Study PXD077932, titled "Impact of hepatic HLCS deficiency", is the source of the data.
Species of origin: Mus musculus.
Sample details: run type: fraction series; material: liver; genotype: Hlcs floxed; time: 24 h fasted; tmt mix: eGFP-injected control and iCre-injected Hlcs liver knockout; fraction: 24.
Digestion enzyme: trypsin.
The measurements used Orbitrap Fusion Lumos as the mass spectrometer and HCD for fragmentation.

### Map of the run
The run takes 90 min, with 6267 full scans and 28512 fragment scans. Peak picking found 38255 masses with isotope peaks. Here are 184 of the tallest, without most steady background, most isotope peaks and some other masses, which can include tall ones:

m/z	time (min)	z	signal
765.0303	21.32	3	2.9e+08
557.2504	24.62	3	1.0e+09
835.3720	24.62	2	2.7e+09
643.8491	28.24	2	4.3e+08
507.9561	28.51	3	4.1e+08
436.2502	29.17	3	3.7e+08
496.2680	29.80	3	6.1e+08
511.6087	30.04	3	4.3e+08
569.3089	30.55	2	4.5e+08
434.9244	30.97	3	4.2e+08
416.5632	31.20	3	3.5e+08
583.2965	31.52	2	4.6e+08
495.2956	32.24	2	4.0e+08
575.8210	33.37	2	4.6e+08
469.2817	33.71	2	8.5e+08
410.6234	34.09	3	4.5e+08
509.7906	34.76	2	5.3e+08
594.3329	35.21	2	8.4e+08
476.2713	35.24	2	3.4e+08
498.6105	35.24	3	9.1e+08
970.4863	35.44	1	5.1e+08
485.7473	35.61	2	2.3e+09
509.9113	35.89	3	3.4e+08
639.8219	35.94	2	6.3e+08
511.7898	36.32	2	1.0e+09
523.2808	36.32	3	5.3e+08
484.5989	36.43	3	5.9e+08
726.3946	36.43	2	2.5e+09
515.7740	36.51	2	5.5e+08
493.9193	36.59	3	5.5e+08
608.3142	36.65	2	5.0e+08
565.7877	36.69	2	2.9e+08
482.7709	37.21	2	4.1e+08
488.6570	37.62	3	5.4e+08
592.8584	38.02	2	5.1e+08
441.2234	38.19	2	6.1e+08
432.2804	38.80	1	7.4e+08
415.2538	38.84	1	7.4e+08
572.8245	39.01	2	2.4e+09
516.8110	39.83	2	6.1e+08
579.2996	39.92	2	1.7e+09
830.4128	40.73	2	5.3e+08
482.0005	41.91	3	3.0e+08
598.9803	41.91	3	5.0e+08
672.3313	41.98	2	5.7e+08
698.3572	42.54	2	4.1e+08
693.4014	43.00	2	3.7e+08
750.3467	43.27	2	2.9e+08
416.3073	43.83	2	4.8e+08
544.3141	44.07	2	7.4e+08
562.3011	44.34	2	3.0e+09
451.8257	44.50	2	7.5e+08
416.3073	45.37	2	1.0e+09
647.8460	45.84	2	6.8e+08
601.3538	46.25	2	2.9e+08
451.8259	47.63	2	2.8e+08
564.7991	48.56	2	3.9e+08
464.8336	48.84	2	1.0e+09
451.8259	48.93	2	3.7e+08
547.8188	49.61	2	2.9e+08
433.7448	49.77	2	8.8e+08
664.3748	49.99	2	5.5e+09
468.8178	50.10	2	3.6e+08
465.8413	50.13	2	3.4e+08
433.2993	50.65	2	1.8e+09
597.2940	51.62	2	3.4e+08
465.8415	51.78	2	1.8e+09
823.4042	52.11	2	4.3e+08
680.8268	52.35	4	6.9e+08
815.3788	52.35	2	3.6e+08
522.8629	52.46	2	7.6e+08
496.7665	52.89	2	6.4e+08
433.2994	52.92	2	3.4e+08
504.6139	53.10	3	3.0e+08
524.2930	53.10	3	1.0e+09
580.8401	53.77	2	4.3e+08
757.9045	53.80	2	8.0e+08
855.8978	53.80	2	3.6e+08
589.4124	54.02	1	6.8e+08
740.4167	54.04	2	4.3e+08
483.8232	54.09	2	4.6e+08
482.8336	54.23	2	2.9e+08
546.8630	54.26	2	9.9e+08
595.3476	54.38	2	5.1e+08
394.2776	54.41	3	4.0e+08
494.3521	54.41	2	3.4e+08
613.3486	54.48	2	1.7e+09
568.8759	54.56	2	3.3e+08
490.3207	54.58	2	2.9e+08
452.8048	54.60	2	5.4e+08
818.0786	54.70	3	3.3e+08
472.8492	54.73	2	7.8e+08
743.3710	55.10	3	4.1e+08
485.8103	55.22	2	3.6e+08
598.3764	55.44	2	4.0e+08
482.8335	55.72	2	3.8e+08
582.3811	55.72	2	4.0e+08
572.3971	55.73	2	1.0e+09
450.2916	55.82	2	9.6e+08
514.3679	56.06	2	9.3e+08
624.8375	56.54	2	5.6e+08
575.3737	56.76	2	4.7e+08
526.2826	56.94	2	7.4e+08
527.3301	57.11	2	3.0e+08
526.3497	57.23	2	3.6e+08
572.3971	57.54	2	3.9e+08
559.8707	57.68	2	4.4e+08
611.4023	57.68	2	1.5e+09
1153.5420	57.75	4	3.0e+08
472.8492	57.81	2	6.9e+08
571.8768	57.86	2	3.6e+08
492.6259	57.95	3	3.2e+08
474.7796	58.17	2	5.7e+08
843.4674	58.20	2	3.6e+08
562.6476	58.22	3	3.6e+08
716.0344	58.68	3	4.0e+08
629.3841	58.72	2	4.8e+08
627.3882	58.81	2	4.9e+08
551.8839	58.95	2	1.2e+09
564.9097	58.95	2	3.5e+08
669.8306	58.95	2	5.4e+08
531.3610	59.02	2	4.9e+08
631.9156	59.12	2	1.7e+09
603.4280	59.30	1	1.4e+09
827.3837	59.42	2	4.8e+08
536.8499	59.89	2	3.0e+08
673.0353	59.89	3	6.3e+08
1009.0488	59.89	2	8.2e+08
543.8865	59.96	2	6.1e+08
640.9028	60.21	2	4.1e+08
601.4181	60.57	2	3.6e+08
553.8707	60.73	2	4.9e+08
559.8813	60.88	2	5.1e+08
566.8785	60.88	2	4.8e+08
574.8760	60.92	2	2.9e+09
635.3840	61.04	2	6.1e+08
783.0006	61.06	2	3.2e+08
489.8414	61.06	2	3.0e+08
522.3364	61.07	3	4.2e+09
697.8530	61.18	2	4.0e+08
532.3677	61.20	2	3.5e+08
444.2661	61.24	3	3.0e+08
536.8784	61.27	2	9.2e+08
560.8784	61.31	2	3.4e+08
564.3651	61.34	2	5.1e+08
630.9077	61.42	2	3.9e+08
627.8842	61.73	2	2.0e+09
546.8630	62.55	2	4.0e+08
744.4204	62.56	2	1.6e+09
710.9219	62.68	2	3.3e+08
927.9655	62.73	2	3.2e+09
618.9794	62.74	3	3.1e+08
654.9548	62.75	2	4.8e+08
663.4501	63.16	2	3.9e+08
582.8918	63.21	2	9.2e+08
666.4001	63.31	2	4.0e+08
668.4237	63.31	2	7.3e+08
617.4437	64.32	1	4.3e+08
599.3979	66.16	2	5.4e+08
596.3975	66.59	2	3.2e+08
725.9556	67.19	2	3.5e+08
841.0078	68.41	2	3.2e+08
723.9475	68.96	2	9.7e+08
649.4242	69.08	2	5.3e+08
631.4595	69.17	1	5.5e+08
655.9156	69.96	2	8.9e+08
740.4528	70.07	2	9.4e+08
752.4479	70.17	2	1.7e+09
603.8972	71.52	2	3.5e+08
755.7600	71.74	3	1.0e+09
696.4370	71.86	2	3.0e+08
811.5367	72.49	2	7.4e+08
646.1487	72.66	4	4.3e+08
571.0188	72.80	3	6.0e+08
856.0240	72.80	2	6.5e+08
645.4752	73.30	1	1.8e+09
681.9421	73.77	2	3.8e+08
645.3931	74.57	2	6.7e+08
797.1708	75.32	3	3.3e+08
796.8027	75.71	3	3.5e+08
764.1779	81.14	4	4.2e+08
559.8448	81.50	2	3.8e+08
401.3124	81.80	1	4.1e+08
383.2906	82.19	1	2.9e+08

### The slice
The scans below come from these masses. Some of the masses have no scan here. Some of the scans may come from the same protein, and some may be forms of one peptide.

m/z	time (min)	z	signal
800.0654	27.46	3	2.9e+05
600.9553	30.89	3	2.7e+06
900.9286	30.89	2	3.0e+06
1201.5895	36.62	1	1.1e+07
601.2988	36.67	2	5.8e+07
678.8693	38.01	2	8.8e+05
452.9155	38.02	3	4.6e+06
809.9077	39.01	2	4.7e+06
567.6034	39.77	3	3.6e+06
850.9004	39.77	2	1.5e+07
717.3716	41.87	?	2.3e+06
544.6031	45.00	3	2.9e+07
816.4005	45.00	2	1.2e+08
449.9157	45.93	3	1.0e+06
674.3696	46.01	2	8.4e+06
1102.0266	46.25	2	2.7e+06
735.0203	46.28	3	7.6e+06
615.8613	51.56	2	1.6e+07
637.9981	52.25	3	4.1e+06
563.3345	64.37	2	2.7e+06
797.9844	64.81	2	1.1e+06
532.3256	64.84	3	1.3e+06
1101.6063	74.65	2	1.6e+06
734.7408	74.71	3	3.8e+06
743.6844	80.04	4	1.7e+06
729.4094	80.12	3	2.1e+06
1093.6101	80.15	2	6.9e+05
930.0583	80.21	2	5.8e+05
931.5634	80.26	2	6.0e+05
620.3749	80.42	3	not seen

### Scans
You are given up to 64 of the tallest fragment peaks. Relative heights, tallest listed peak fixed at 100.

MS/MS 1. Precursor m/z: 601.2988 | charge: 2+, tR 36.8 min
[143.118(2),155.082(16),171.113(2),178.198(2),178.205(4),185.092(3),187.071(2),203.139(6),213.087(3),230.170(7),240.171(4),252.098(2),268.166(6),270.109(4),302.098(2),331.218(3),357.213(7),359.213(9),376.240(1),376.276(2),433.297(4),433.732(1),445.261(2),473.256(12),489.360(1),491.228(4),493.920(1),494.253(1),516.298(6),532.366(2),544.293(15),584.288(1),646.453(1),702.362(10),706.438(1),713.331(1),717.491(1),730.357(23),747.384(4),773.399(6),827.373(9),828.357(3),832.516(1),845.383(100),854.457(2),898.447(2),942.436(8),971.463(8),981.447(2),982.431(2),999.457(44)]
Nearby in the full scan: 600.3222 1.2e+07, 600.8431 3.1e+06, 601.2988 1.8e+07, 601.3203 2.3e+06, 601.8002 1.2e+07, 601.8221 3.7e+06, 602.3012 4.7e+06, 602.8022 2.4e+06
Ion assignments:
* 203.139 = y2
* 357.213 = y4
* 359.213 = b1
* 473.256 = b2
* 544.293 = b3
* 730.357 = b5
* 845.383 = b6
* 942.436 = b7
* 999.457 = b8
* 584.288 = b4-NH3
* 713.331 = b5-NH3
* 827.373 = b6-H2O
* 828.357 = b6-NH3
* 981.447 = b8-H2O
* 982.431 = b8-NH3
* 331.218 = a1
* 445.261 = a2
* 516.298 = a3
* 702.362 = a5
* 971.463 = a8
* 143.118 = internal GL-CO
* 155.082 = internal PG
* 171.113 = internal GL
* 185.092 = internal DP-CO
* 187.071 = internal GE
* 213.087 = internal DP
* 268.166 = internal PGL
* 270.109 = internal DPG
* 302.098 = internal GED
* 230.170 = intact tag
Matches:
1. [TMT6plex]-ENAGEDPGLA	0.99
Protein: Dermcidin (DCD, P81605, Homo sapiens), a common contaminant

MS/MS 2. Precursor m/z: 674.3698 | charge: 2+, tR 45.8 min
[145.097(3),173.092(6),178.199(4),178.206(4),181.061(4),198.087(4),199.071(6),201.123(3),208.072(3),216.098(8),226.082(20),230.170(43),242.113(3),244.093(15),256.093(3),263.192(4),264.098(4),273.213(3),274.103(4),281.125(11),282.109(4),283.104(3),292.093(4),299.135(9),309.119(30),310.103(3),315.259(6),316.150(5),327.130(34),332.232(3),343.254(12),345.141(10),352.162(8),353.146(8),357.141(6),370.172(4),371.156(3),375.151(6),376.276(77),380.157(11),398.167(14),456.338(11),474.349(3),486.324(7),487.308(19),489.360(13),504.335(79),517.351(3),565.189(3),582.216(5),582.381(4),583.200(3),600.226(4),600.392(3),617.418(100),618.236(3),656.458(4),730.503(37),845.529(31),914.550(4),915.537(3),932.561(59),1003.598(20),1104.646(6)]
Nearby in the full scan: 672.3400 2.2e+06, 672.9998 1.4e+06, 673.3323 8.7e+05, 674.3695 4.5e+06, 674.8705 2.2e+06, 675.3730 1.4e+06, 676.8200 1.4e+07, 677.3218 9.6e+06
Ion assignments:
* 376.276 = y1
* 504.335 = y2
* 617.418 = y3
* 730.503 = y4
* 845.529 = y5
* 932.561 = y6
* 1003.598 = y7
* 1104.646 = y8
* 244.093 = b2
* 345.141 = b3
* 618.236 = b6
* 486.324 = y2-H2O
* 487.308 = y2-NH3
* 600.392 = y3-NH3
* 914.550 = y6-H2O
* 915.537 = y6-NH3
* 226.082 = b2-H2O
* 327.130 = b3-H2O
* 398.167 = b4-H2O
* 600.226 = b6-H2O
* 216.098 = a2
* 145.097 = internal TA-CO
* 173.092 = internal TA
* 256.093 = internal ASD-H2O
* 274.103 = internal ASD
* 316.150 = internal SDI
* 375.151 = internal TASD
* 230.170 = intact tag
Matches:
1. ENTASDILQK[TMT6plex]	0.99
Protein: DnaJ homolog subfamily C member 11 (Dnajc11, Q5U458)

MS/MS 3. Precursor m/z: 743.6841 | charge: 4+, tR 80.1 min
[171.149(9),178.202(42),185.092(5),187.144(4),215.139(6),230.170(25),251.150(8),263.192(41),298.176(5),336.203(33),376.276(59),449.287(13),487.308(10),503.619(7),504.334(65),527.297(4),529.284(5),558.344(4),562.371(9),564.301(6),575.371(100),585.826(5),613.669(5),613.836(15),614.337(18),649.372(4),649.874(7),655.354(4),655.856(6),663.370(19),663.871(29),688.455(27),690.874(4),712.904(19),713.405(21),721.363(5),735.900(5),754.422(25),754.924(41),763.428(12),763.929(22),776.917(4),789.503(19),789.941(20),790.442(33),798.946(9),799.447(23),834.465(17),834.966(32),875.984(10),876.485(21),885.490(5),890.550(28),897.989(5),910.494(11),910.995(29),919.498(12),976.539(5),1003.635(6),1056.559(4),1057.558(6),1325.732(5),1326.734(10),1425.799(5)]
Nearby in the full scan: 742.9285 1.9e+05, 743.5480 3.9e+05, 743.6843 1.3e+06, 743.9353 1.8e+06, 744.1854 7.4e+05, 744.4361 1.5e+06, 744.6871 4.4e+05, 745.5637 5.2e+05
Ion assignments:
* 376.276 = y1
* 504.334 = y2
* 575.371 = y3
* 688.455 = y4
* 789.503 = y5
* 890.550 = y6
* 1003.635 = y7
* 336.203 = b3
* 449.287 = b4
* 562.371 = b5
* 919.498 = b8
* 1056.559 = b9
* 613.836 = b11(2+)
* 1325.732 = b12
* 663.370 = b12(2+)
* 712.904 = b13(2+)
* 763.428 = b14(2+)
* 798.946 = b15(2+)
* 834.465 = b16(2+)
* 487.308 = y2-NH3
* 558.344 = y3-NH3
* 754.422 = b14-H2O(2+)
* 789.941 = b15-H2O(2+)
* 875.984 = b17-H2O(2+)
* 976.539 = b19-NH3(2+)
* 171.149 = a2
* 187.144 = internal IT-CO
* 215.139 = internal IT
* 251.150 = internal HL
* 230.170 = intact tag
* 614.337 = b11(2+) iso1
* 663.871 = b12(2+) iso1
* 713.405 = b13(2+) iso1
* 754.924 = b14-H2O(2+) iso1
* 763.929 = b14(2+) iso1
* 790.442 = b15-H2O(2+) iso1
* 834.966 = b16(2+) iso1
Matches:
1. VVHLLNDQHLGVVTAATSLITTLAQK[TMT6plex]	0.99
Protein: AP-2 complex subunit alpha-2 (Ap2a2, P17427)

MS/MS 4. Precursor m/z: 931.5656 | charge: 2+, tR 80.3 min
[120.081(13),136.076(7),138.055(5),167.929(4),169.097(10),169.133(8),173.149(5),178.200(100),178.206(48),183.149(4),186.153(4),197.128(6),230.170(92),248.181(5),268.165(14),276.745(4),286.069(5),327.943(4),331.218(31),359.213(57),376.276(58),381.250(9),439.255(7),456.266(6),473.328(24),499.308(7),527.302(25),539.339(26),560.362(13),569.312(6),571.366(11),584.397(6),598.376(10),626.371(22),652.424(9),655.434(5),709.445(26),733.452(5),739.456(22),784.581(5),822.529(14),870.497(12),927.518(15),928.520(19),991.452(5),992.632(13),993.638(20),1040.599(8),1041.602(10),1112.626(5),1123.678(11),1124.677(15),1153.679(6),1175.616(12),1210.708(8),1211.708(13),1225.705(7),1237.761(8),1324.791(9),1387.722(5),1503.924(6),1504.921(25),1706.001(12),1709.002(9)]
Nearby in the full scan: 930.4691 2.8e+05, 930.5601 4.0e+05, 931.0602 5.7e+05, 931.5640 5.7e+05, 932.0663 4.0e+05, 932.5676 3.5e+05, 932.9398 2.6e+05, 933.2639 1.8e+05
Ion assignments:
* 376.276 = y1
* 539.339 = y2
* 652.424 = y3
* 709.445 = y4
* 822.529 = y5
* 992.632 = y7
* 1123.678 = y8
* 1503.924 = y12
* 359.213 = b1
* 456.266 = b2
* 527.302 = b3
* 626.371 = b4
* 739.456 = b5
* 870.497 = b6
* 927.518 = b7
* 1040.599 = b8
* 1153.679 = b9
* 1210.708 = b10
* 331.218 = a1
* 499.308 = a3
* 598.376 = a4
* 268.165 = internal PAV
* 381.250 = internal PAVL
* 569.312 = internal PAVLMG
* 136.076 = imm. Y
* 230.170 = intact tag
* 1041.602 = b8 iso1
* 1124.677 = y8 iso1
Matches:
1. [TMT6plex]-EPAVLMGILGIYK[TMT6plex]	0.99
Protein: SCY1-like protein 2 (Scyl2, Q8CFE4)

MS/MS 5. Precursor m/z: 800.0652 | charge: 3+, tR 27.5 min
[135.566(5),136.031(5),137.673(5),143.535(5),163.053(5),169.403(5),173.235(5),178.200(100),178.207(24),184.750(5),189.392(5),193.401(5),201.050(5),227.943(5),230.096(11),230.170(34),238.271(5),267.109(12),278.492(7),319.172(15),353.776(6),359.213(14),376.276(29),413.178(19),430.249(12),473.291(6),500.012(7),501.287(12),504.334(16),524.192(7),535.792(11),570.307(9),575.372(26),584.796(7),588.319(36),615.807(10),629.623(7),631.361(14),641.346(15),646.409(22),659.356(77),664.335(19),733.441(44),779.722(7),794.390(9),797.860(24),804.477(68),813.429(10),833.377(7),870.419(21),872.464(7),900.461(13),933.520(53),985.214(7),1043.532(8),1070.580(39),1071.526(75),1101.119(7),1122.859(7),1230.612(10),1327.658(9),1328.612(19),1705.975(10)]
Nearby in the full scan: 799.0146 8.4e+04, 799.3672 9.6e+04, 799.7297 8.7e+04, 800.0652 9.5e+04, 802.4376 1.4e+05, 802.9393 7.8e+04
Ion assignments:
* 376.276 = y1
* 504.334 = y2
* 575.372 = y3
* 646.409 = y4
* 733.441 = y5
* 804.477 = y6
* 933.520 = y7
* 1070.580 = y8
* 535.792 = y8(2+)
* 1230.612 = y9
* 615.807 = y9(2+)
* 1327.658 = y10
* 664.335 = y10(2+)
* 870.419 = y15(2+)
* 359.213 = b1
* 430.249 = b2
* 501.287 = b3
* 588.319 = b4
* 659.356 = b5
* 813.429 = b7
* 900.461 = b8
* 1071.526 = b10
* 1328.612 = b12
* 797.860 = b14(2+)
* 833.377 = b15(2+)
* 570.307 = b4-H2O
* 641.346 = b5-H2O
* 473.291 = a3
* 631.361 = a5
* 872.464 = a8
* 1043.532 = a10
* 794.390 = precursor-NH3(3+)
* 267.109 = internal HE
* 413.178 = internal PGSGN
* 524.192 = internal PC[Carbamidomethyl]HE
* 230.170 = intact tag
Matches:
1. [TMT6plex]-EAASAPGSGNPC[Carbamidomethyl]HEASAAQK[TMT6plex]	0.99
Protein: Dermcidin (DCD, P81605, Homo sapiens), a common contaminant

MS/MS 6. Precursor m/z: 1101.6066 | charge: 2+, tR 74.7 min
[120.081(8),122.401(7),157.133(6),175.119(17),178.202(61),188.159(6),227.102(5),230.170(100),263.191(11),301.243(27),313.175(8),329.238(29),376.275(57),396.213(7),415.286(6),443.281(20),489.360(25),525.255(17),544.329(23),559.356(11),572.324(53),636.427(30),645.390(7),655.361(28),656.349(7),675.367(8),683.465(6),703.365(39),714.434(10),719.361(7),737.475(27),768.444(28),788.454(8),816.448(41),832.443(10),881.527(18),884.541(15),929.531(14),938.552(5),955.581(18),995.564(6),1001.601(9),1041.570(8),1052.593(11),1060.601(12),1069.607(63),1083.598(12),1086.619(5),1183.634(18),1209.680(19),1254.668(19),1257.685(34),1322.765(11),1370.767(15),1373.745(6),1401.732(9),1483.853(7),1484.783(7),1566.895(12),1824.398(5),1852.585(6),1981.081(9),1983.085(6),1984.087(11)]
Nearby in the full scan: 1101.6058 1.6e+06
Ion assignments:
* 376.275 = y1
* 489.360 = y2
* 636.427 = y3
* 737.475 = y4
* 884.541 = y5
* 955.581 = y6
* 1086.619 = y7
* 1257.685 = y10
* 1370.767 = y11
* 1483.853 = y12
* 329.238 = b1
* 443.281 = b2
* 572.324 = b3
* 719.361 = b4
* 832.443 = b5
* 938.552 = y6-NH3
* 1183.634 = y9-NH3
* 1566.895 = y13-CH4SO
* 655.361 = b4-CH4SO
* 768.444 = b5-CH4SO
* 881.527 = b6-CH4SO
* 1052.593 = b9-CH4SO
* 1254.668 = b11-CH4SO
* 1401.732 = b12-CH4SO
* 301.243 = a1
* 415.286 = a2
* 544.329 = a3
* 1069.607 = precursor-CH4SO(2+)
* 120.081 = imm. F
* 230.170 = intact tag
Matches:
1. [TMT6plex]-VNEM[Oxidation]IIGGGMAFTFLK[TMT6plex]	0.98
Protein: Phosphoglycerate kinase 1 (Pgk1, P09411)

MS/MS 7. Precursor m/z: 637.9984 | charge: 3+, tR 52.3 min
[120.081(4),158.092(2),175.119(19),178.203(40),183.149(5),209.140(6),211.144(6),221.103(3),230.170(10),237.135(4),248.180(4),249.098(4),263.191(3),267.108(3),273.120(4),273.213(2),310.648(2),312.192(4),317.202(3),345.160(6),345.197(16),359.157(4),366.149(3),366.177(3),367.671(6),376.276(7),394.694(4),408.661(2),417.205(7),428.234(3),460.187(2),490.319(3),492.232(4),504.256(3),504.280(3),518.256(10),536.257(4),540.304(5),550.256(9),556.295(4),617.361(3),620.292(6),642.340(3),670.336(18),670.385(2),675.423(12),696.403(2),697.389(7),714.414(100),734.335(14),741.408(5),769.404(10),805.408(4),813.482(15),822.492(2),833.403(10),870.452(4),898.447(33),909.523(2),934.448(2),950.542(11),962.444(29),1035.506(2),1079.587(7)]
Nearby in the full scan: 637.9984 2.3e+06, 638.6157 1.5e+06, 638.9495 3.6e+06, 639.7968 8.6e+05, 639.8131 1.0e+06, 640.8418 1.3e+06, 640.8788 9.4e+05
Ion assignments:
* 175.119 = y1
* 504.280 = y4
* 617.361 = y5
* 714.414 = y6
* 813.482 = y7
* 950.542 = y8
* 1079.587 = y9
* 345.197 = b1
* 492.232 = b2
* 620.292 = b3
* 734.335 = b4
* 833.403 = b5
* 962.444 = b6
* 550.256 = b7(2+)
* 158.092 = y1-NH3
* 273.120 = y2-NH3
* 696.403 = y6-H2O
* 697.389 = y6-NH3
* 428.234 = b2-CH4SO
* 556.295 = b3-CH4SO
* 670.336 = b4-CH4SO
* 769.404 = b5-CH4SO
* 898.447 = b6-CH4SO
* 1035.506 = b7-CH4SO
* 317.202 = a1
* 805.408 = a5
* 934.448 = a6
* 183.149 = internal PL-CO
* 209.140 = internal HV-CO
* 211.144 = internal PL
* 237.135 = internal HV
* 249.098 = internal EH-H2O
* 267.108 = internal EH
* 312.192 = internal PLT
* 366.177 = internal VEH
* 540.304 = internal PLTLD
* 230.170 = intact tag
Matches:
1. [TMT6plex]-N[Deamidated]M[Oxidation]QNVEHVPLTLDR	0.99
Protein: Proteasome subunit beta type-1 (Psmb1, O09061)

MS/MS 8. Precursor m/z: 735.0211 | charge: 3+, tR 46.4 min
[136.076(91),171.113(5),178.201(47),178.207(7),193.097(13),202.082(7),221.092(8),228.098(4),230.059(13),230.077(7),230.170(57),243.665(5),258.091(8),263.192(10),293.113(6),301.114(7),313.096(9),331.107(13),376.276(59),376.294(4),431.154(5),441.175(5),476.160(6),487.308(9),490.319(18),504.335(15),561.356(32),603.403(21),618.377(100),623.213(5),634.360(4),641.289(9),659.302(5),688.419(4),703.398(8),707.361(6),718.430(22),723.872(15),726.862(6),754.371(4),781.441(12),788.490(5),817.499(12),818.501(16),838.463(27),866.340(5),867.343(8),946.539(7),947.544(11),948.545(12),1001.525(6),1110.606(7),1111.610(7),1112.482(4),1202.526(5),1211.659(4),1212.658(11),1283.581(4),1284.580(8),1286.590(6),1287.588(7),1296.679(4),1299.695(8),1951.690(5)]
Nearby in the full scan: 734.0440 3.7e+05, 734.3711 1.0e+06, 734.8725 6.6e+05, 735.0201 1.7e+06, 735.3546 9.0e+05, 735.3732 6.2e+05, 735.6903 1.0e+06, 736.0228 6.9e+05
Ion assignments:
* 376.276 = y1
* 504.335 = y2
* 561.356 = y3
* 618.377 = y4
* 781.441 = y5
* 838.463 = y6
* 1001.525 = y7
* 171.113 = b2
* 659.302 = b8
* 1202.526 = b13
* 487.308 = y2-NH3
* 641.289 = b8-H2O
* 754.371 = b9-H2O
* 193.097 = internal YG-CO
* 202.082 = internal NS
* 221.092 = internal YG
* 230.077 = internal ND
* 301.114 = internal GGDA
* 431.154 = internal NSND
* 441.175 = internal YGYG
* 136.076 = imm. Y
* 230.170 = intact tag
Matches:
1. IGGDAGTSLNSNDYGYGGQK[TMT6plex]	0.90
Protein: Far upstream element-binding protein 1 (Fubp1, Q91WJ8)

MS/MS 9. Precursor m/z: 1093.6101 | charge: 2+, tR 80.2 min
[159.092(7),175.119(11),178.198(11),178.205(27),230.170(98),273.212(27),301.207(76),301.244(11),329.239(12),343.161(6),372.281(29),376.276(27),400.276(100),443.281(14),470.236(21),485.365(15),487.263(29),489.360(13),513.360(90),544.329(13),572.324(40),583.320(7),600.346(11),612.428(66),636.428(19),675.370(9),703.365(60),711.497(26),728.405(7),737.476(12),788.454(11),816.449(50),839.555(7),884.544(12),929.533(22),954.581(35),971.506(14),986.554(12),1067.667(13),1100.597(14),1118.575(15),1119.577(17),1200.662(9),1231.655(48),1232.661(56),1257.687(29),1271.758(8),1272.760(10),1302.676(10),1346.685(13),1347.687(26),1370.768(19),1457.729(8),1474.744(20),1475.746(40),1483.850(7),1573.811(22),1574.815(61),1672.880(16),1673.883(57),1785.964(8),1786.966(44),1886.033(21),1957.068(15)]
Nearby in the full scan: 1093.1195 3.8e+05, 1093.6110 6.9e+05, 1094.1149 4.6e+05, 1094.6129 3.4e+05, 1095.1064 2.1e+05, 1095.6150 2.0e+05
Compared with scan 6, the neutral mass is about 15.99 Da lighter. Shared peaks include that scan's y1, y2, y3, y4, y5, y10, y11 and y12. Moved by the same mass: scan 6's b4 to 703.365, b5 to 816.449.
Ion assignments:
* 376.276 = y1
* 489.360 = y2
* 636.428 = y3
* 737.476 = y4
* 884.544 = y5
* 1200.662 = y9
* 1257.687 = y10
* 1370.768 = y11
* 1483.850 = y12
* 329.239 = b1
* 443.281 = b2
* 572.324 = b3
* 703.365 = b4
* 816.449 = b5
* 929.533 = b6
* 986.554 = b7
* 1100.597 = b9
* 1302.676 = b11
* 301.244 = a1
* 544.329 = a3
* 675.370 = a4
* 788.454 = a5
* 230.170 = intact tag
Matches:
1. [TMT6plex]-VNEMIIGGGMAFTFLK[TMT6plex]	0.99
Protein: Phosphoglycerate kinase 1 (Pgk1, P09411)
Probable second peptide in the scan: [TMT6plex]-AVIVVQDIFGWQLPNTR (2+, m/z 1093.12): y1 175.119, b2 400.276, y4 487.263, b3 513.360, y5 600.346, b4 612.428, b5 711.497, y6 728.405, b6 839.555, b7 954.581, y8 971.506, b8 1067.667, y9 1118.575, y10 1231.655, b10 1271.758, y11 1346.685, y12 1474.744, y13 1573.811, y14 1672.880, y15 1785.964

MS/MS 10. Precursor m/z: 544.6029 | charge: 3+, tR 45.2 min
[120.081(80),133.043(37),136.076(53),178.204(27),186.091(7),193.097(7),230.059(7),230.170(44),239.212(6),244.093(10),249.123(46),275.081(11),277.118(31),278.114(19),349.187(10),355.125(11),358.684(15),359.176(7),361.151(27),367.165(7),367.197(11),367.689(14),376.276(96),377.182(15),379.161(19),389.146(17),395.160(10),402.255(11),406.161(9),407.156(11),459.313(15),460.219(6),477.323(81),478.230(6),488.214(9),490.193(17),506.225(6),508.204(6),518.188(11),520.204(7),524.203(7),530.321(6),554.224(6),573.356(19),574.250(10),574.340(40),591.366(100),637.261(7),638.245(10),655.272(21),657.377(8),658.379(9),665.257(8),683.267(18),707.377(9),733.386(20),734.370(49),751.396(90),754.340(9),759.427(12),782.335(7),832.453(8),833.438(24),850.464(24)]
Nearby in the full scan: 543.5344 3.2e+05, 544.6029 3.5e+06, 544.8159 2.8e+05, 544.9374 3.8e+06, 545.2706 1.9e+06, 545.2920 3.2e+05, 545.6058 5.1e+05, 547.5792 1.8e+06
Ion assignments:
* 376.276 = y1
* 477.323 = y2
* 591.366 = y3
* 751.396 = y4
* 850.464 = y5
* 277.118 = b2
* 406.161 = b3
* 520.204 = b5
* 683.267 = b6
* 782.335 = b7
* 459.313 = y2-H2O
* 573.356 = y3-H2O
* 574.340 = y3-NH3
* 733.386 = y4-H2O
* 734.370 = y4-NH3
* 367.197 = y4-H2O(2+)
* 367.689 = y4-NH3(2+)
* 832.453 = y5-H2O
* 833.438 = y5-NH3
* 665.257 = b6-H2O
* 249.123 = a2
* 655.272 = a6
* 754.340 = a7
* 244.093 = internal EGG
* 275.081 = internal C[Carbamidomethyl]N
* 278.114 = internal GGY
* 359.176 = internal VVC[Carbamidomethyl]
* 377.182 = internal GGYV
* 407.156 = internal EGGY
* 120.081 = imm. F
* 133.043 = imm. C(cam)
* 136.076 = imm. Y
* 230.170 = intact tag
Matches:
1. FEEGGYVVC[Carbamidomethyl]NTK[TMT6plex]	0.99
Protein: Galectin-9 (Lgals9, O08573)

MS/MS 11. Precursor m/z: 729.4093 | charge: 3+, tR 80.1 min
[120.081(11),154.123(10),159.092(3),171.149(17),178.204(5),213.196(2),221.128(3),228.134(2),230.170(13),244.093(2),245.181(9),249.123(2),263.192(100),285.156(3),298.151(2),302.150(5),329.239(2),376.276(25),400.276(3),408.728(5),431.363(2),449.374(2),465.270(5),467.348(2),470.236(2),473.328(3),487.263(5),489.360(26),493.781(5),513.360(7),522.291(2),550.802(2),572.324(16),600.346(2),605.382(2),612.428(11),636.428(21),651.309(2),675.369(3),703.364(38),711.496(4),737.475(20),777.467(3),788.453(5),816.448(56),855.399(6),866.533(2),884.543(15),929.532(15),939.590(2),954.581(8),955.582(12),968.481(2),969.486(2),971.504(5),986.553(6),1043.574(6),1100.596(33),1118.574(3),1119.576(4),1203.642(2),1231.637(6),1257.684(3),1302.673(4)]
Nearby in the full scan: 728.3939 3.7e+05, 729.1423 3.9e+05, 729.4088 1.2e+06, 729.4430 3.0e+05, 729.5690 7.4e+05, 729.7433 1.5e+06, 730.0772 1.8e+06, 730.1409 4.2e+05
Same neutral mass as scan 9, at another charge and at about the same time. The peaks in common include that scan's b9, b11, y1, y2, y3, y4, y5 and y10.
Ion assignments:
* 376.276 = y1
* 489.360 = y2
* 245.181 = y2(2+)
* 636.428 = y3
* 737.475 = y4
* 884.543 = y5
* 955.582 = y6
* 1257.684 = y10
* 329.239 = b1
* 572.324 = b3
* 703.364 = b4
* 816.448 = b5
* 929.532 = b6
* 986.553 = b7
* 1043.574 = b8
* 1100.596 = b9
* 1231.637 = b10
* 1302.673 = b11
* 866.533 = y5-H2O
* 675.369 = a4
* 788.453 = a5
* 1203.642 = a10
* 221.128 = internal FT-CO
* 228.134 = internal IGG
* 244.093 = internal NE
* 249.123 = internal FT
* 285.156 = internal IGGG
* 120.081 = imm. F
* 230.170 = intact tag
Matches:
1. [TMT6plex]-VNEMIIGGGMAFTFLK[TMT6plex]	0.99
Protein: Phosphoglycerate kinase 1 (Pgk1, P09411)
Probable second peptide in the scan: [TMT6plex]-AVIVVQDIFGWQLPNTR (3+, m/z 729.08): b2 400.276, y4 487.263, b3 513.360, y5 600.346, b4 612.428, b5 711.496, b7 954.581, y8 971.504, y9 1118.574

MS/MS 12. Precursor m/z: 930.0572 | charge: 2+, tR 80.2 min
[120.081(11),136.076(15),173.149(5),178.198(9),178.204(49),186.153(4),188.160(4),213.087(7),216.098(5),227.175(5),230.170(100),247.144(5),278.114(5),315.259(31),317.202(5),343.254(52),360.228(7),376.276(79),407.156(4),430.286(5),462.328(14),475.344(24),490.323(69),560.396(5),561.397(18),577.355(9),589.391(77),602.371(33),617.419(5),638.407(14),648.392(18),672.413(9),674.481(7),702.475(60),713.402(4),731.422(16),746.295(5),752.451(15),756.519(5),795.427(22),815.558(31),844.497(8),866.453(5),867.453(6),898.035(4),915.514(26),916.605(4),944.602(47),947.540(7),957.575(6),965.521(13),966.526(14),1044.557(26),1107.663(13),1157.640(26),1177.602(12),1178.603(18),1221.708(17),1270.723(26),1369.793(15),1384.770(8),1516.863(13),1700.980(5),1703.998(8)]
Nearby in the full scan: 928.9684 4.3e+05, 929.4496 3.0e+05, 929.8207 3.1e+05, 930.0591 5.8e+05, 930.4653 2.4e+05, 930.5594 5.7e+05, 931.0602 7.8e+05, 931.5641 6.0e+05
Ion assignments:
* 376.276 = y1
* 475.344 = y2
* 638.407 = y3
* 752.451 = y4
* 915.514 = y5
* 1044.557 = y6
* 1157.640 = y7
* 1270.723 = y8
* 1369.793 = y9
* 1516.863 = y10
* 343.254 = b1
* 490.323 = b2
* 589.391 = b3
* 702.475 = b4
* 815.558 = b5
* 944.602 = b6
* 1107.663 = b7
* 1221.708 = b8
* 1384.770 = b9
* 315.259 = a1
* 462.328 = a2
* 561.397 = a3
* 674.481 = a4
* 916.605 = a6
* 227.175 = internal LL
* 247.144 = internal FV
* 278.114 = internal YN
* 360.228 = internal FVL
* 407.156 = internal EYN
* 120.081 = imm. F
* 136.076 = imm. Y
* 230.170 = intact tag
Matches:
1. [TMT6plex]-LFVLLEYNYVK[TMT6plex]	0.99
Protein: Dipeptidyl peptidase 4 (Dpp4, P28843)

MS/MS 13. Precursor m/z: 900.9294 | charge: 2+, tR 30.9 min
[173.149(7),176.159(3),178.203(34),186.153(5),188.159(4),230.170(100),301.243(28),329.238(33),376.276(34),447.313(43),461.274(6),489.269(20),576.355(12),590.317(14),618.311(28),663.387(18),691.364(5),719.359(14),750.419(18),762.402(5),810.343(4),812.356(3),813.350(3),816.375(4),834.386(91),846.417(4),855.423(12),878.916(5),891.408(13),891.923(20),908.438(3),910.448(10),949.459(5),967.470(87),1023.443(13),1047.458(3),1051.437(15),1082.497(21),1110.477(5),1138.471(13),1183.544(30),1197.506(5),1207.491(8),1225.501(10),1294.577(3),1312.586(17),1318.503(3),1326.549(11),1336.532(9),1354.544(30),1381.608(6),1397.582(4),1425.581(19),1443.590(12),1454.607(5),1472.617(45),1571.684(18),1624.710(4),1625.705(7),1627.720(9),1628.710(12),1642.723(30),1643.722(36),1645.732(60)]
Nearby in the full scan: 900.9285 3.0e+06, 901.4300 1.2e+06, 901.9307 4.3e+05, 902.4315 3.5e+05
Ion assignments:
* 376.276 = y1
* 447.313 = y2
* 576.355 = y3
* 663.387 = y4
* 750.419 = y5
* 910.448 = y6
* 967.470 = y7
* 1082.497 = y8
* 1183.544 = y9
* 1312.586 = y10
* 1472.617 = y11
* 329.238 = b1
* 489.269 = b2
* 618.311 = b3
* 719.359 = b4
* 834.386 = b5
* 891.408 = b6
* 1051.437 = b7
* 1138.471 = b8
* 1225.501 = b9
* 1354.544 = b10
* 1425.581 = b11
* 949.459 = y7-H2O
* 1294.577 = y10-H2O
* 1454.607 = y11-H2O
* 816.375 = b5-H2O
* 1207.491 = b9-H2O
* 1336.532 = b10-H2O
* 301.243 = a1
* 461.274 = a2
* 590.317 = a3
* 691.364 = a4
* 1023.443 = a7
* 1110.477 = a8
* 1197.506 = a9
* 1326.549 = a10
* 1397.582 = a11
* 891.923 = precursor-H2O(2+)
* 230.170 = intact tag
Matches:
1. [TMT6plex]-VC[Carbamidomethyl]ETDGC[Carbamidomethyl]SSEAK[TMT6plex]	0.99
Protein: Methionine aminopeptidase 1 (Metap1, Q8BP48)

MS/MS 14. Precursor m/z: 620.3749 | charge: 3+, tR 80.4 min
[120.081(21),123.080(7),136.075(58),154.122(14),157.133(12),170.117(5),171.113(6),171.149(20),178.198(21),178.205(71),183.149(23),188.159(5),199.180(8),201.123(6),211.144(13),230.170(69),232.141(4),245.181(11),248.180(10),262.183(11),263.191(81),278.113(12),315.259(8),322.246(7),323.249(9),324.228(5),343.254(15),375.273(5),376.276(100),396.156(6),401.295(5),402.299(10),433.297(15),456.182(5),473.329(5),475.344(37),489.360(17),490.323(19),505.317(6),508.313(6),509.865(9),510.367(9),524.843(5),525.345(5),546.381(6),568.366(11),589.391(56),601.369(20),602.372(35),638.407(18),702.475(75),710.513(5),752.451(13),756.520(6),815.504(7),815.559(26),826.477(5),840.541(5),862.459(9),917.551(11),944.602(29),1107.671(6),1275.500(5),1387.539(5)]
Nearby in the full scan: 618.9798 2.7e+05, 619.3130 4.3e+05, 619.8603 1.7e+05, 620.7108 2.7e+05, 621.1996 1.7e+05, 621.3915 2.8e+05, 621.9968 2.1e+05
Same neutral mass as scan 12, in a different charge state and at about the same time. Recurring here: that scan's b4, b5, b6, b7, y1, y2, y3 and y4.
Ion assignments:
* 376.276 = y1
* 475.344 = y2
* 638.407 = y3
* 752.451 = y4
* 343.254 = b1
* 490.323 = b2
* 589.391 = b3
* 702.475 = b4
* 815.559 = b5
* 944.602 = b6
* 1107.671 = b7
* 315.259 = a1
* 278.113 = internal YN
* 120.081 = imm. F
* 136.075 = imm. Y
* 230.170 = intact tag
Matches:
1. [TMT6plex]-LFVLLEYNYVK[TMT6plex]	0.99
Protein: Dipeptidyl peptidase 4 (Dpp4, P28843)

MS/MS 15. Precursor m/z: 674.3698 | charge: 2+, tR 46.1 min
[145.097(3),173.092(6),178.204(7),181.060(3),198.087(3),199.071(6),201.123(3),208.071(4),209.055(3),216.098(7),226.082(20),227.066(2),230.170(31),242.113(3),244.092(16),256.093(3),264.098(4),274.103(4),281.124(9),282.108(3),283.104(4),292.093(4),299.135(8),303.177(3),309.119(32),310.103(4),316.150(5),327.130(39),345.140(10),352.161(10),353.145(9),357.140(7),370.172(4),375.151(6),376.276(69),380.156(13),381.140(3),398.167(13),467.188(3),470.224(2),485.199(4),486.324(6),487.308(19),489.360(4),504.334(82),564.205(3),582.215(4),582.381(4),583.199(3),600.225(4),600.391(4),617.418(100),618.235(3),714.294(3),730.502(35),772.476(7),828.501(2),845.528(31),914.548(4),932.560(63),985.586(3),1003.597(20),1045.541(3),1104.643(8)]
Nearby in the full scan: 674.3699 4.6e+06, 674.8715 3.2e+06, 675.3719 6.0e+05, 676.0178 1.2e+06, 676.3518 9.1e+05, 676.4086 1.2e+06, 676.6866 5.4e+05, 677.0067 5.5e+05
Same precursor as scan 2 and at about the same time. Recurring here: that scan's y1, y2, y3, y4, y5, y6, y7 and y8.
Ion assignments:
* 376.276 = y1
* 504.334 = y2
* 617.418 = y3
* 730.502 = y4
* 845.528 = y5
* 932.560 = y6
* 1003.597 = y7
* 1104.643 = y8
* 244.092 = b2
* 345.140 = b3
* 618.235 = b6
* 486.324 = y2-H2O
* 487.308 = y2-NH3
* 600.391 = y3-NH3
* 828.501 = y5-NH3
* 914.548 = y6-H2O
* 985.586 = y7-H2O
* 226.082 = b2-H2O
* 227.066 = b2-NH3
* 327.130 = b3-H2O
* 398.167 = b4-H2O
* 485.199 = b5-H2O
* 600.225 = b6-H2O
* 714.294 = b7-NH3
* 216.098 = a2
* 145.097 = internal TA-CO
* 173.092 = internal TA
* 256.093 = internal ASD-H2O
* 274.103 = internal ASD
* 316.150 = internal SDI
* 375.151 = internal TASD
* 230.170 = intact tag
Matches:
1. ENTASDILQK[TMT6plex]	0.99
Protein: DnaJ homolog subfamily C member 11 (Dnajc11, Q5U458)

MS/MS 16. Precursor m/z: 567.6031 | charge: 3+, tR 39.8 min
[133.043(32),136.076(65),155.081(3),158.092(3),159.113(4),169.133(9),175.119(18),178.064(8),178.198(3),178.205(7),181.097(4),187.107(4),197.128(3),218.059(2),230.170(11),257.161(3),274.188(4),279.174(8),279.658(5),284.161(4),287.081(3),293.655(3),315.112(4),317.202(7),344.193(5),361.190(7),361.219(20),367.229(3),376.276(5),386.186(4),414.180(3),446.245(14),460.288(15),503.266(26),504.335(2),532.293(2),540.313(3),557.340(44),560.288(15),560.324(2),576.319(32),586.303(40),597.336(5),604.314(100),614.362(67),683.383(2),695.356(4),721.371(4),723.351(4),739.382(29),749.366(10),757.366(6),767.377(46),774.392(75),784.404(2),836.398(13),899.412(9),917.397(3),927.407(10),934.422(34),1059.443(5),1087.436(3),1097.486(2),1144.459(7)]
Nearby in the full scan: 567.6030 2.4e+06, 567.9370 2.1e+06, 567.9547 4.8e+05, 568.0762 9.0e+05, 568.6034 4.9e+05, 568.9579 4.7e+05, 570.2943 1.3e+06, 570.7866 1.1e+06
Ion assignments:
* 175.119 = y1
* 274.188 = y2
* 361.219 = y3
* 460.288 = y4
* 557.340 = y5
* 279.174 = y5(2+)
* 614.362 = y6
* 774.392 = y7
* 934.422 = y8
* 1097.486 = y9
* 317.202 = b1
* 446.245 = b2
* 503.266 = b3
* 604.314 = b4
* 767.377 = b5
* 927.407 = b6
* 1087.436 = b7
* 1144.459 = b8
* 158.092 = y1-NH3
* 257.161 = y2-NH3
* 344.193 = y3-NH3
* 540.313 = y5-NH3
* 597.336 = y6-NH3
* 757.366 = y7-NH3
* 917.397 = y8-NH3
* 586.303 = b4-H2O
* 749.366 = b5-H2O
* 576.319 = a4
* 739.382 = a5
* 899.412 = a6
* 1059.443 = a7
* 155.081 = internal GP
* 159.113 = internal VS-CO
* 169.133 = internal PV-CO
* 187.107 = internal VS
* 197.128 = internal PV
* 218.059 = internal C[Carbamidomethyl]G
* 284.161 = internal PVS
* 315.112 = internal C[Carbamidomethyl]GP
* 414.180 = internal C[Carbamidomethyl]GPV
* 133.043 = imm. C(cam)
* 136.076 = imm. Y
* 230.170 = intact tag
Matches:
1. [TMT6plex]-SEGTYC[Carbamidomethyl]C[Carbamidomethyl]GPVSVR	0.99
Protein: Protein-glutamine gamma-glutamyltransferase 2 (Tgm2, P21981)

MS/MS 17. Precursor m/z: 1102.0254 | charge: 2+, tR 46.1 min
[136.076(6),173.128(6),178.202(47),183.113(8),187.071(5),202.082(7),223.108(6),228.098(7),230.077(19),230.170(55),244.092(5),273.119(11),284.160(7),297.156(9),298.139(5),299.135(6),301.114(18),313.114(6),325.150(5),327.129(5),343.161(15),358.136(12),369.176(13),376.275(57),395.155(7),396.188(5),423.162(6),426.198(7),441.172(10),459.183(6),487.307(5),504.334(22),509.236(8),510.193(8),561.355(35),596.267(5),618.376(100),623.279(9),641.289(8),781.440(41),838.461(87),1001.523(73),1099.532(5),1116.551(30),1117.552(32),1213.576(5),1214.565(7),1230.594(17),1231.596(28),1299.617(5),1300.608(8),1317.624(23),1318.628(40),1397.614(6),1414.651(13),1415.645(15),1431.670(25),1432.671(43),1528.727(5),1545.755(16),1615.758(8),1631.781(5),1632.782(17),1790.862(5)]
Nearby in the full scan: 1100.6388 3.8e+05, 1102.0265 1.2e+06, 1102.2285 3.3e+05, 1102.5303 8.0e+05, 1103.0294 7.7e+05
Same neutral mass as scan 8, at another charge and at about the same time. Shared peaks include that scan's y1, y2, y3, y4, y5, y6 and y7.
Ion assignments:
* 376.275 = y1
* 504.334 = y2
* 561.355 = y3
* 618.376 = y4
* 781.440 = y5
* 838.461 = y6
* 1001.523 = y7
* 1116.551 = y8
* 1230.594 = y9
* 1317.624 = y10
* 1431.670 = y11
* 1631.781 = y13
* 343.161 = b4
* 487.307 = y2-NH3
* 1099.532 = y8-NH3
* 1213.576 = y9-NH3
* 1299.617 = y10-H2O
* 1300.608 = y10-NH3
* 1414.651 = y11-NH3
* 325.150 = b4-H2O
* 396.188 = b5-H2O
* 641.289 = b8-H2O
* 187.071 = internal DA
* 202.082 = internal NS
* 230.077 = internal ND
* 244.092 = internal GDA
* 301.114 = internal GGDA
* 136.076 = imm. Y
* 230.170 = intact tag
* 1117.552 = y8 iso1
* 1415.645 = y11-NH3 iso1
* 1432.671 = y11 iso1
Matches:
1. IGGDAGTSLNSNDYGYGGQK[TMT6plex]	0.99
Protein: Far upstream element-binding protein 1 (Fubp1, Q91WJ8)

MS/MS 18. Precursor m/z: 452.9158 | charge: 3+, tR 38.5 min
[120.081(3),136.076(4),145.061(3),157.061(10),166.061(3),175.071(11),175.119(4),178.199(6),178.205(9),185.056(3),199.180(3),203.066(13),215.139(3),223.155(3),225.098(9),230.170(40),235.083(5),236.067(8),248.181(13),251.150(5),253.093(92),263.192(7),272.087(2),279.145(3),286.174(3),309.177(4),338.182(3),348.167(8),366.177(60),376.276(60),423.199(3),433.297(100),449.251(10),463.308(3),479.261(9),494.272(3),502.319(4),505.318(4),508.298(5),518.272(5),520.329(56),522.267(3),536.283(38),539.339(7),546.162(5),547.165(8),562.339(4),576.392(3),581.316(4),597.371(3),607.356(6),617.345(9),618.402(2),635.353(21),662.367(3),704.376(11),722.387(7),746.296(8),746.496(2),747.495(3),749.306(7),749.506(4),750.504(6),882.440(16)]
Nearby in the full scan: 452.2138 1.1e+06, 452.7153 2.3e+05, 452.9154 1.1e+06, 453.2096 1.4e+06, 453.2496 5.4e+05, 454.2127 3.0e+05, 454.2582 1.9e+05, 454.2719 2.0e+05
Ion assignments:
* 376.276 = y1
* 433.297 = y2
* 520.329 = y3
* 253.093 = b2
* 366.177 = b3
* 479.261 = b4
* 536.283 = b5
* 635.353 = b6
* 722.387 = b7
* 502.319 = y3-H2O
* 235.083 = b2-H2O
* 348.167 = b3-H2O
* 518.272 = b5-H2O
* 617.345 = b6-H2O
* 309.177 = b6-H2O(2+)
* 704.376 = b7-H2O
* 225.098 = a2
* 338.182 = a3
* 607.356 = a6
* 145.061 = internal SG
* 175.071 = internal SD-CO
* 185.056 = internal SD-H2O
* 203.066 = internal SD
* 223.155 = internal HL-CO
* 251.150 = internal HL
* 230.170 = intact tag
Matches:
1. DHLLGVSDSGK[TMT6plex]	0.99
Protein: Guanine deaminase (Gda, Q9R111)

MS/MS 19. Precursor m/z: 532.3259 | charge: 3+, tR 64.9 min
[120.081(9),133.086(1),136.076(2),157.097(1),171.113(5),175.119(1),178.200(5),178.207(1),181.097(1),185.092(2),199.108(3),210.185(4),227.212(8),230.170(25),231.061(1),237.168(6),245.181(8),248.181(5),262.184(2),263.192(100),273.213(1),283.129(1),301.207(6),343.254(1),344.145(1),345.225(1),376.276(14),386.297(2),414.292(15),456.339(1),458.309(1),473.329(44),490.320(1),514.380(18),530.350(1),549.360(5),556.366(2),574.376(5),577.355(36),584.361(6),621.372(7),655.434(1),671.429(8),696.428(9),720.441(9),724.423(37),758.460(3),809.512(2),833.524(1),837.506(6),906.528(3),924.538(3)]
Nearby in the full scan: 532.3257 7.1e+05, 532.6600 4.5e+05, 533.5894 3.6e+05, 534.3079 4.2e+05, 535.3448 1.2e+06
Ion assignments:
* 376.276 = y1
* 473.329 = y2
* 237.168 = y2(2+)
* 574.376 = y3
* 671.429 = y4
* 758.460 = y5
* 301.207 = b1
* 414.292 = b2
* 577.355 = b3
* 724.423 = b4
* 837.506 = b5
* 924.538 = b6
* 556.366 = y3-H2O
* 906.528 = b6-H2O
* 273.213 = a1
* 386.297 = a2
* 549.360 = a3
* 696.428 = a4
* 809.512 = a5
* 157.097 = internal SP-CO
* 171.113 = internal PT-CO
* 181.097 = internal PT-H2O
* 185.092 = internal SP
* 199.108 = internal PT
* 120.081 = imm. F
* 136.076 = imm. Y
* 230.170 = intact tag
Matches:
1. [TMT6plex]-ALYFISPTPK[TMT6plex]	0.99
Protein: Syntaxin-binding protein 3 (Stxbp3, Q60770)

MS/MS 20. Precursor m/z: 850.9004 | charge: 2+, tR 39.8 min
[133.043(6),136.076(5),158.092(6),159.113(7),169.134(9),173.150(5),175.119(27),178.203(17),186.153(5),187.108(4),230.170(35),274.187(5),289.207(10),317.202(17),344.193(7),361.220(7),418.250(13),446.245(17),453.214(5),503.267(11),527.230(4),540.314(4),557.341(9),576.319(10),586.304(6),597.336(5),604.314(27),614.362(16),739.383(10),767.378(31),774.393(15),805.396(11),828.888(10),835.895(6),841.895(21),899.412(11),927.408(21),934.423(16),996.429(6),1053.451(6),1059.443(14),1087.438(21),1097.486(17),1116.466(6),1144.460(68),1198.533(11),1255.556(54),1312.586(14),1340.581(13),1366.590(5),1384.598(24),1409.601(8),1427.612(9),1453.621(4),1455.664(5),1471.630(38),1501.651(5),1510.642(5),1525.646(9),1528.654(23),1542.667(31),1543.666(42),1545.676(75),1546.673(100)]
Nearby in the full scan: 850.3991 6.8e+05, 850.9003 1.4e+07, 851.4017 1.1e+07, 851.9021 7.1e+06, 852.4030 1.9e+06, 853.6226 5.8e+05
The same neutral mass as scan 16, in a different charge state and at about the same time. Shared peaks include scan 16's y1, y2, y3, y5, y6, y7, y8 and y9.
Ion assignments:
* 175.119 = y1
* 274.187 = y2
* 361.220 = y3
* 557.341 = y5
* 614.362 = y6
* 774.393 = y7
* 934.423 = y8
* 1097.486 = y9
* 1198.533 = y10
* 1255.556 = y11
* 1384.598 = y12
* 317.202 = b1
* 446.245 = b2
* 503.267 = b3
* 604.314 = b4
* 767.378 = b5
* 927.408 = b6
* 1087.438 = b7
* 1144.460 = b8
* 1340.581 = b10
* 1427.612 = b11
* 158.092 = y1-NH3
* 344.193 = y3-NH3
* 540.314 = y5-NH3
* 597.336 = y6-NH3
* 1366.590 = y12-H2O
* 586.304 = b4-H2O
* 1409.601 = b11-H2O
* 289.207 = a1
* 418.250 = a2
* 576.319 = a4
* 739.383 = a5
* 899.412 = a6
* 1059.443 = a7
* 1116.466 = a8
* 1312.586 = a10
* 841.895 = precursor-H2O(2+)
* 159.113 = internal VS-CO
* 187.108 = internal VS
* 133.043 = imm. C(cam)
* 136.076 = imm. Y
* 230.170 = intact tag
Matches:
1. [TMT6plex]-SEGTYC[Carbamidomethyl]C[Carbamidomethyl]GPVSVR	0.99
Protein: Protein-glutamine gamma-glutamyltransferase 2 (Tgm2, P21981)

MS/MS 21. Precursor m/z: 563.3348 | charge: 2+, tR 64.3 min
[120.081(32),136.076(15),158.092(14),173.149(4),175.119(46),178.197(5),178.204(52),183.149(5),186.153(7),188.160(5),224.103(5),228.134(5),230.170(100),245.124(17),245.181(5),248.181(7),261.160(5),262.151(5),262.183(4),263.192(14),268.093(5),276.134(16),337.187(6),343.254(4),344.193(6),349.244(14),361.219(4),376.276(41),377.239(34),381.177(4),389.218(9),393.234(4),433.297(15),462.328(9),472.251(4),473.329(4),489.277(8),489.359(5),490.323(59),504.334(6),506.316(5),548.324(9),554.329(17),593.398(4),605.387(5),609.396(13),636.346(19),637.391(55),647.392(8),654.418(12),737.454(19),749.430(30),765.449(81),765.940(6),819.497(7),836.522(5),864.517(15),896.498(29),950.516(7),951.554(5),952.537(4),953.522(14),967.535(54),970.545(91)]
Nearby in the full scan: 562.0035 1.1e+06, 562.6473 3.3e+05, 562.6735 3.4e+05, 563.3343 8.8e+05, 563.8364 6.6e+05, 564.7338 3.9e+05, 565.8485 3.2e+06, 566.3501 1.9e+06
Ion assignments:
* 175.119 = y1
* 262.151 = y2
* 361.219 = y3
* 489.277 = y4
* 636.346 = y5
* 749.430 = y6
* 377.239 = b1
* 490.323 = b2
* 637.391 = b3
* 765.449 = b4
* 864.517 = b5
* 951.554 = b6
* 158.092 = y1-NH3
* 245.124 = y2-NH3
* 344.193 = y3-NH3
* 472.251 = y4-NH3
* 349.244 = a1
* 462.328 = a2
* 609.396 = a3
* 737.454 = a4
* 836.522 = a5
* 554.329 = precursor-H2O(2+)
* 228.134 = internal QV
* 261.160 = internal LF
* 276.134 = internal FQ
* 389.218 = internal LFQ
* 120.081 = imm. F
* 230.170 = intact tag
Matches:
1. [TMT6plex]-FLFQVSR	0.99
Protein: Complement component C8 gamma chain (C8g, Q8VCG4)

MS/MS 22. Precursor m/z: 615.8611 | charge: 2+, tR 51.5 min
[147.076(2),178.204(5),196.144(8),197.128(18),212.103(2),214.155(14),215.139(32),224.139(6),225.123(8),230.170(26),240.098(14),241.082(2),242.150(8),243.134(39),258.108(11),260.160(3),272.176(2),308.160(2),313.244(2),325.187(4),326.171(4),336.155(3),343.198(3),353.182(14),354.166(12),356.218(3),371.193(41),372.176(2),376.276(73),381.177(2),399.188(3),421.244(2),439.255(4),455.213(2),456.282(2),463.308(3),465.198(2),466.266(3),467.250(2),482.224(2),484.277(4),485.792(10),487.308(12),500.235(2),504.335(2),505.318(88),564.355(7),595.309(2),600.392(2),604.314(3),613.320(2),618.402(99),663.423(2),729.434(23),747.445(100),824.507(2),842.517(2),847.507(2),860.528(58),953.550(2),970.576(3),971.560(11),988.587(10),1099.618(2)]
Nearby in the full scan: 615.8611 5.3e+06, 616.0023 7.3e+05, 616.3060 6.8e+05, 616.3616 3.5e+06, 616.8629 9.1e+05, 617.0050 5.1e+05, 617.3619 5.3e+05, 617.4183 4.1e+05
Ion assignments:
* 376.276 = y1
* 505.318 = y2
* 618.402 = y3
* 747.445 = y4
* 860.528 = y5
* 988.587 = y6
* 243.134 = b2
* 371.193 = b3
* 484.277 = b4
* 613.320 = b5
* 487.308 = y2-H2O
* 600.392 = y3-H2O
* 729.434 = y4-H2O
* 842.517 = y5-H2O
* 970.576 = y6-H2O
* 971.560 = y6-NH3
* 485.792 = y6-H2O(2+)
* 1099.618 = y7-H2O
* 225.123 = b2-H2O
* 353.182 = b3-H2O
* 354.166 = b3-NH3
* 466.266 = b4-H2O
* 467.250 = b4-NH3
* 595.309 = b5-H2O
* 215.139 = a2
* 343.198 = a3
* 456.282 = a4
* 214.155 = internal QL-CO
* 240.098 = internal EQ-H2O
* 242.150 = internal QL
* 258.108 = internal EQ
* 356.218 = internal LEL
* 372.176 = internal ELE
* 500.235 = internal EQLE
* 230.170 = intact tag
Matches:
1. LEQLELEK[TMT6plex]	0.99
Protein: Protein FAM107B (Fam107b, Q3TGF2)

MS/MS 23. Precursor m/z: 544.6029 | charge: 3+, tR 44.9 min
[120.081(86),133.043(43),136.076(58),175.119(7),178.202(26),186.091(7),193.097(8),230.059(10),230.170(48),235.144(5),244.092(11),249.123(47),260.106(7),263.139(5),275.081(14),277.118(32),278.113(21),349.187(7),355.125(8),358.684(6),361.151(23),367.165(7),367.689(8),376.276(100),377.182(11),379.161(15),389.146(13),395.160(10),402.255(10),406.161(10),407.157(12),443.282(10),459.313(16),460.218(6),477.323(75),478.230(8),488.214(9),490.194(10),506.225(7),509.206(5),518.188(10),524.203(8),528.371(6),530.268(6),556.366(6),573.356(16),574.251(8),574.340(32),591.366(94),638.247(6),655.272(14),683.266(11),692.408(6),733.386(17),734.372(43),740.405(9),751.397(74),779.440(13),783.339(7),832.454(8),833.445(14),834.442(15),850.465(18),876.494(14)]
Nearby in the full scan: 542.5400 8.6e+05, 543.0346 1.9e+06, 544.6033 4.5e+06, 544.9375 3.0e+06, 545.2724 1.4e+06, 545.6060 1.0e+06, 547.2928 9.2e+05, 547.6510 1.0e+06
The same precursor as scan 10 and at about the same time. Shared peaks include that scan's b2, b3, b6, y1, y2, y3, y4 and y5.
Ion assignments:
* 376.276 = y1
* 477.323 = y2
* 591.366 = y3
* 751.397 = y4
* 850.465 = y5
* 277.118 = b2
* 406.161 = b3
* 683.266 = b6
* 459.313 = y2-H2O
* 573.356 = y3-H2O
* 574.340 = y3-NH3
* 733.386 = y4-H2O
* 734.372 = y4-NH3
* 367.689 = y4-NH3(2+)
* 832.454 = y5-H2O
* 833.445 = y5-NH3
* 249.123 = a2
* 655.272 = a6
* 235.144 = internal YV-CO
* 244.092 = internal EGG
* 260.106 = internal VC[Carbamidomethyl]
* 263.139 = internal YV
* 275.081 = internal C[Carbamidomethyl]N
* 278.113 = internal GGY
* 377.182 = internal GGYV
* 407.157 = internal EGGY
* 120.081 = imm. F
* 133.043 = imm. C(cam)
* 136.076 = imm. Y
* 230.170 = intact tag
* 834.442 = y5-NH3 iso1
Matches:
1. FEEGGYVVC[Carbamidomethyl]NTK[TMT6plex]	0.99
Protein: Galectin-9 (Lgals9, O08573)

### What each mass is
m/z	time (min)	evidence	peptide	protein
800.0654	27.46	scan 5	[TMT6plex]-EAASAPGSGNPC[Carbamidomethyl]HEASAAQK[TMT6plex]	DCD of Homo sapiens, a contaminant
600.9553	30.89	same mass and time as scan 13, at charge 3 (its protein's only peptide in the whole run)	[TMT6plex]-VC[Carbamidomethyl]ETDGC[Carbamidomethyl]SSEAK[TMT6plex]	Metap1 (rests on one peptide)
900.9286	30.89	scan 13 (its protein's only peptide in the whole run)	[TMT6plex]-VC[Carbamidomethyl]ETDGC[Carbamidomethyl]SSEAK[TMT6plex]	Metap1 (rests on one peptide)
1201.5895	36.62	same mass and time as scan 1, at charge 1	[TMT6plex]-ENAGEDPGLA	DCD of Homo sapiens, a contaminant
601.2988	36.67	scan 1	[TMT6plex]-ENAGEDPGLA	DCD of Homo sapiens, a contaminant
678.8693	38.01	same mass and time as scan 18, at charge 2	DHLLGVSDSGK[TMT6plex]	Gda
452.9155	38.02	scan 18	DHLLGVSDSGK[TMT6plex]	Gda
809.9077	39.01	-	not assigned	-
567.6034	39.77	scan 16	[TMT6plex]-SEGTYC[Carbamidomethyl]C[Carbamidomethyl]GPVSVR	Tgm2
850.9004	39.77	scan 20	[TMT6plex]-SEGTYC[Carbamidomethyl]C[Carbamidomethyl]GPVSVR	Tgm2
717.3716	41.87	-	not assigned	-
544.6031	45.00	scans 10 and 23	FEEGGYVVC[Carbamidomethyl]NTK[TMT6plex]	Lgals9
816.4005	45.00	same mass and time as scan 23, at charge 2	FEEGGYVVC[Carbamidomethyl]NTK[TMT6plex]	Lgals9
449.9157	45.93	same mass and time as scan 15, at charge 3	ENTASDILQK[TMT6plex]	Dnajc11
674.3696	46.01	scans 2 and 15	ENTASDILQK[TMT6plex]	Dnajc11
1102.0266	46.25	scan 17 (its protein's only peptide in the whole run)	IGGDAGTSLNSNDYGYGGQK[TMT6plex]	Fubp1 (rests on one peptide)
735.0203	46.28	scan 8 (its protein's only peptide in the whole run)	IGGDAGTSLNSNDYGYGGQK[TMT6plex]	Fubp1 (rests on one peptide)
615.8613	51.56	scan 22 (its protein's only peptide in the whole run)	LEQLELEK[TMT6plex]	Fam107b (rests on one peptide)
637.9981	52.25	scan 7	[TMT6plex]-N[Deamidated]M[Oxidation]QNVEHVPLTLDR	Psmb1
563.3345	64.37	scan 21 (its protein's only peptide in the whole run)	[TMT6plex]-FLFQVSR	C8g (rests on one peptide)
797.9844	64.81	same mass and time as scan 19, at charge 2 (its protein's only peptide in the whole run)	[TMT6plex]-ALYFISPTPK[TMT6plex]	Stxbp3 (rests on one peptide)
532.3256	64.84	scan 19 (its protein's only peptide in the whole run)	[TMT6plex]-ALYFISPTPK[TMT6plex]	Stxbp3 (rests on one peptide)
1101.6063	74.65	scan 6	[TMT6plex]-VNEM[Oxidation]IIGGGMAFTFLK[TMT6plex]	Pgk1
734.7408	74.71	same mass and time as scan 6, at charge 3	[TMT6plex]-VNEM[Oxidation]IIGGGMAFTFLK[TMT6plex]	Pgk1
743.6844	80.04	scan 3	VVHLLNDQHLGVVTAATSLITTLAQK[TMT6plex]	Ap2a2
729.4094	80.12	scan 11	[TMT6plex]-VNEMIIGGGMAFTFLK[TMT6plex]	Pgk1
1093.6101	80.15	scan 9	[TMT6plex]-VNEMIIGGGMAFTFLK[TMT6plex]	Pgk1
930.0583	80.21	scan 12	[TMT6plex]-LFVLLEYNYVK[TMT6plex]	Dpp4
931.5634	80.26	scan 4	[TMT6plex]-EPAVLMGILGIYK[TMT6plex]	Scyl2
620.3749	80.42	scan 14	[TMT6plex]-LFVLLEYNYVK[TMT6plex]	Dpp4

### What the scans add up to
- Scans 1 and 5: 2 peptides of Dermcidin (DCD, P81605, Homo sapiens), a common contaminant. These scans cover residues 23-52 of its 110 residues.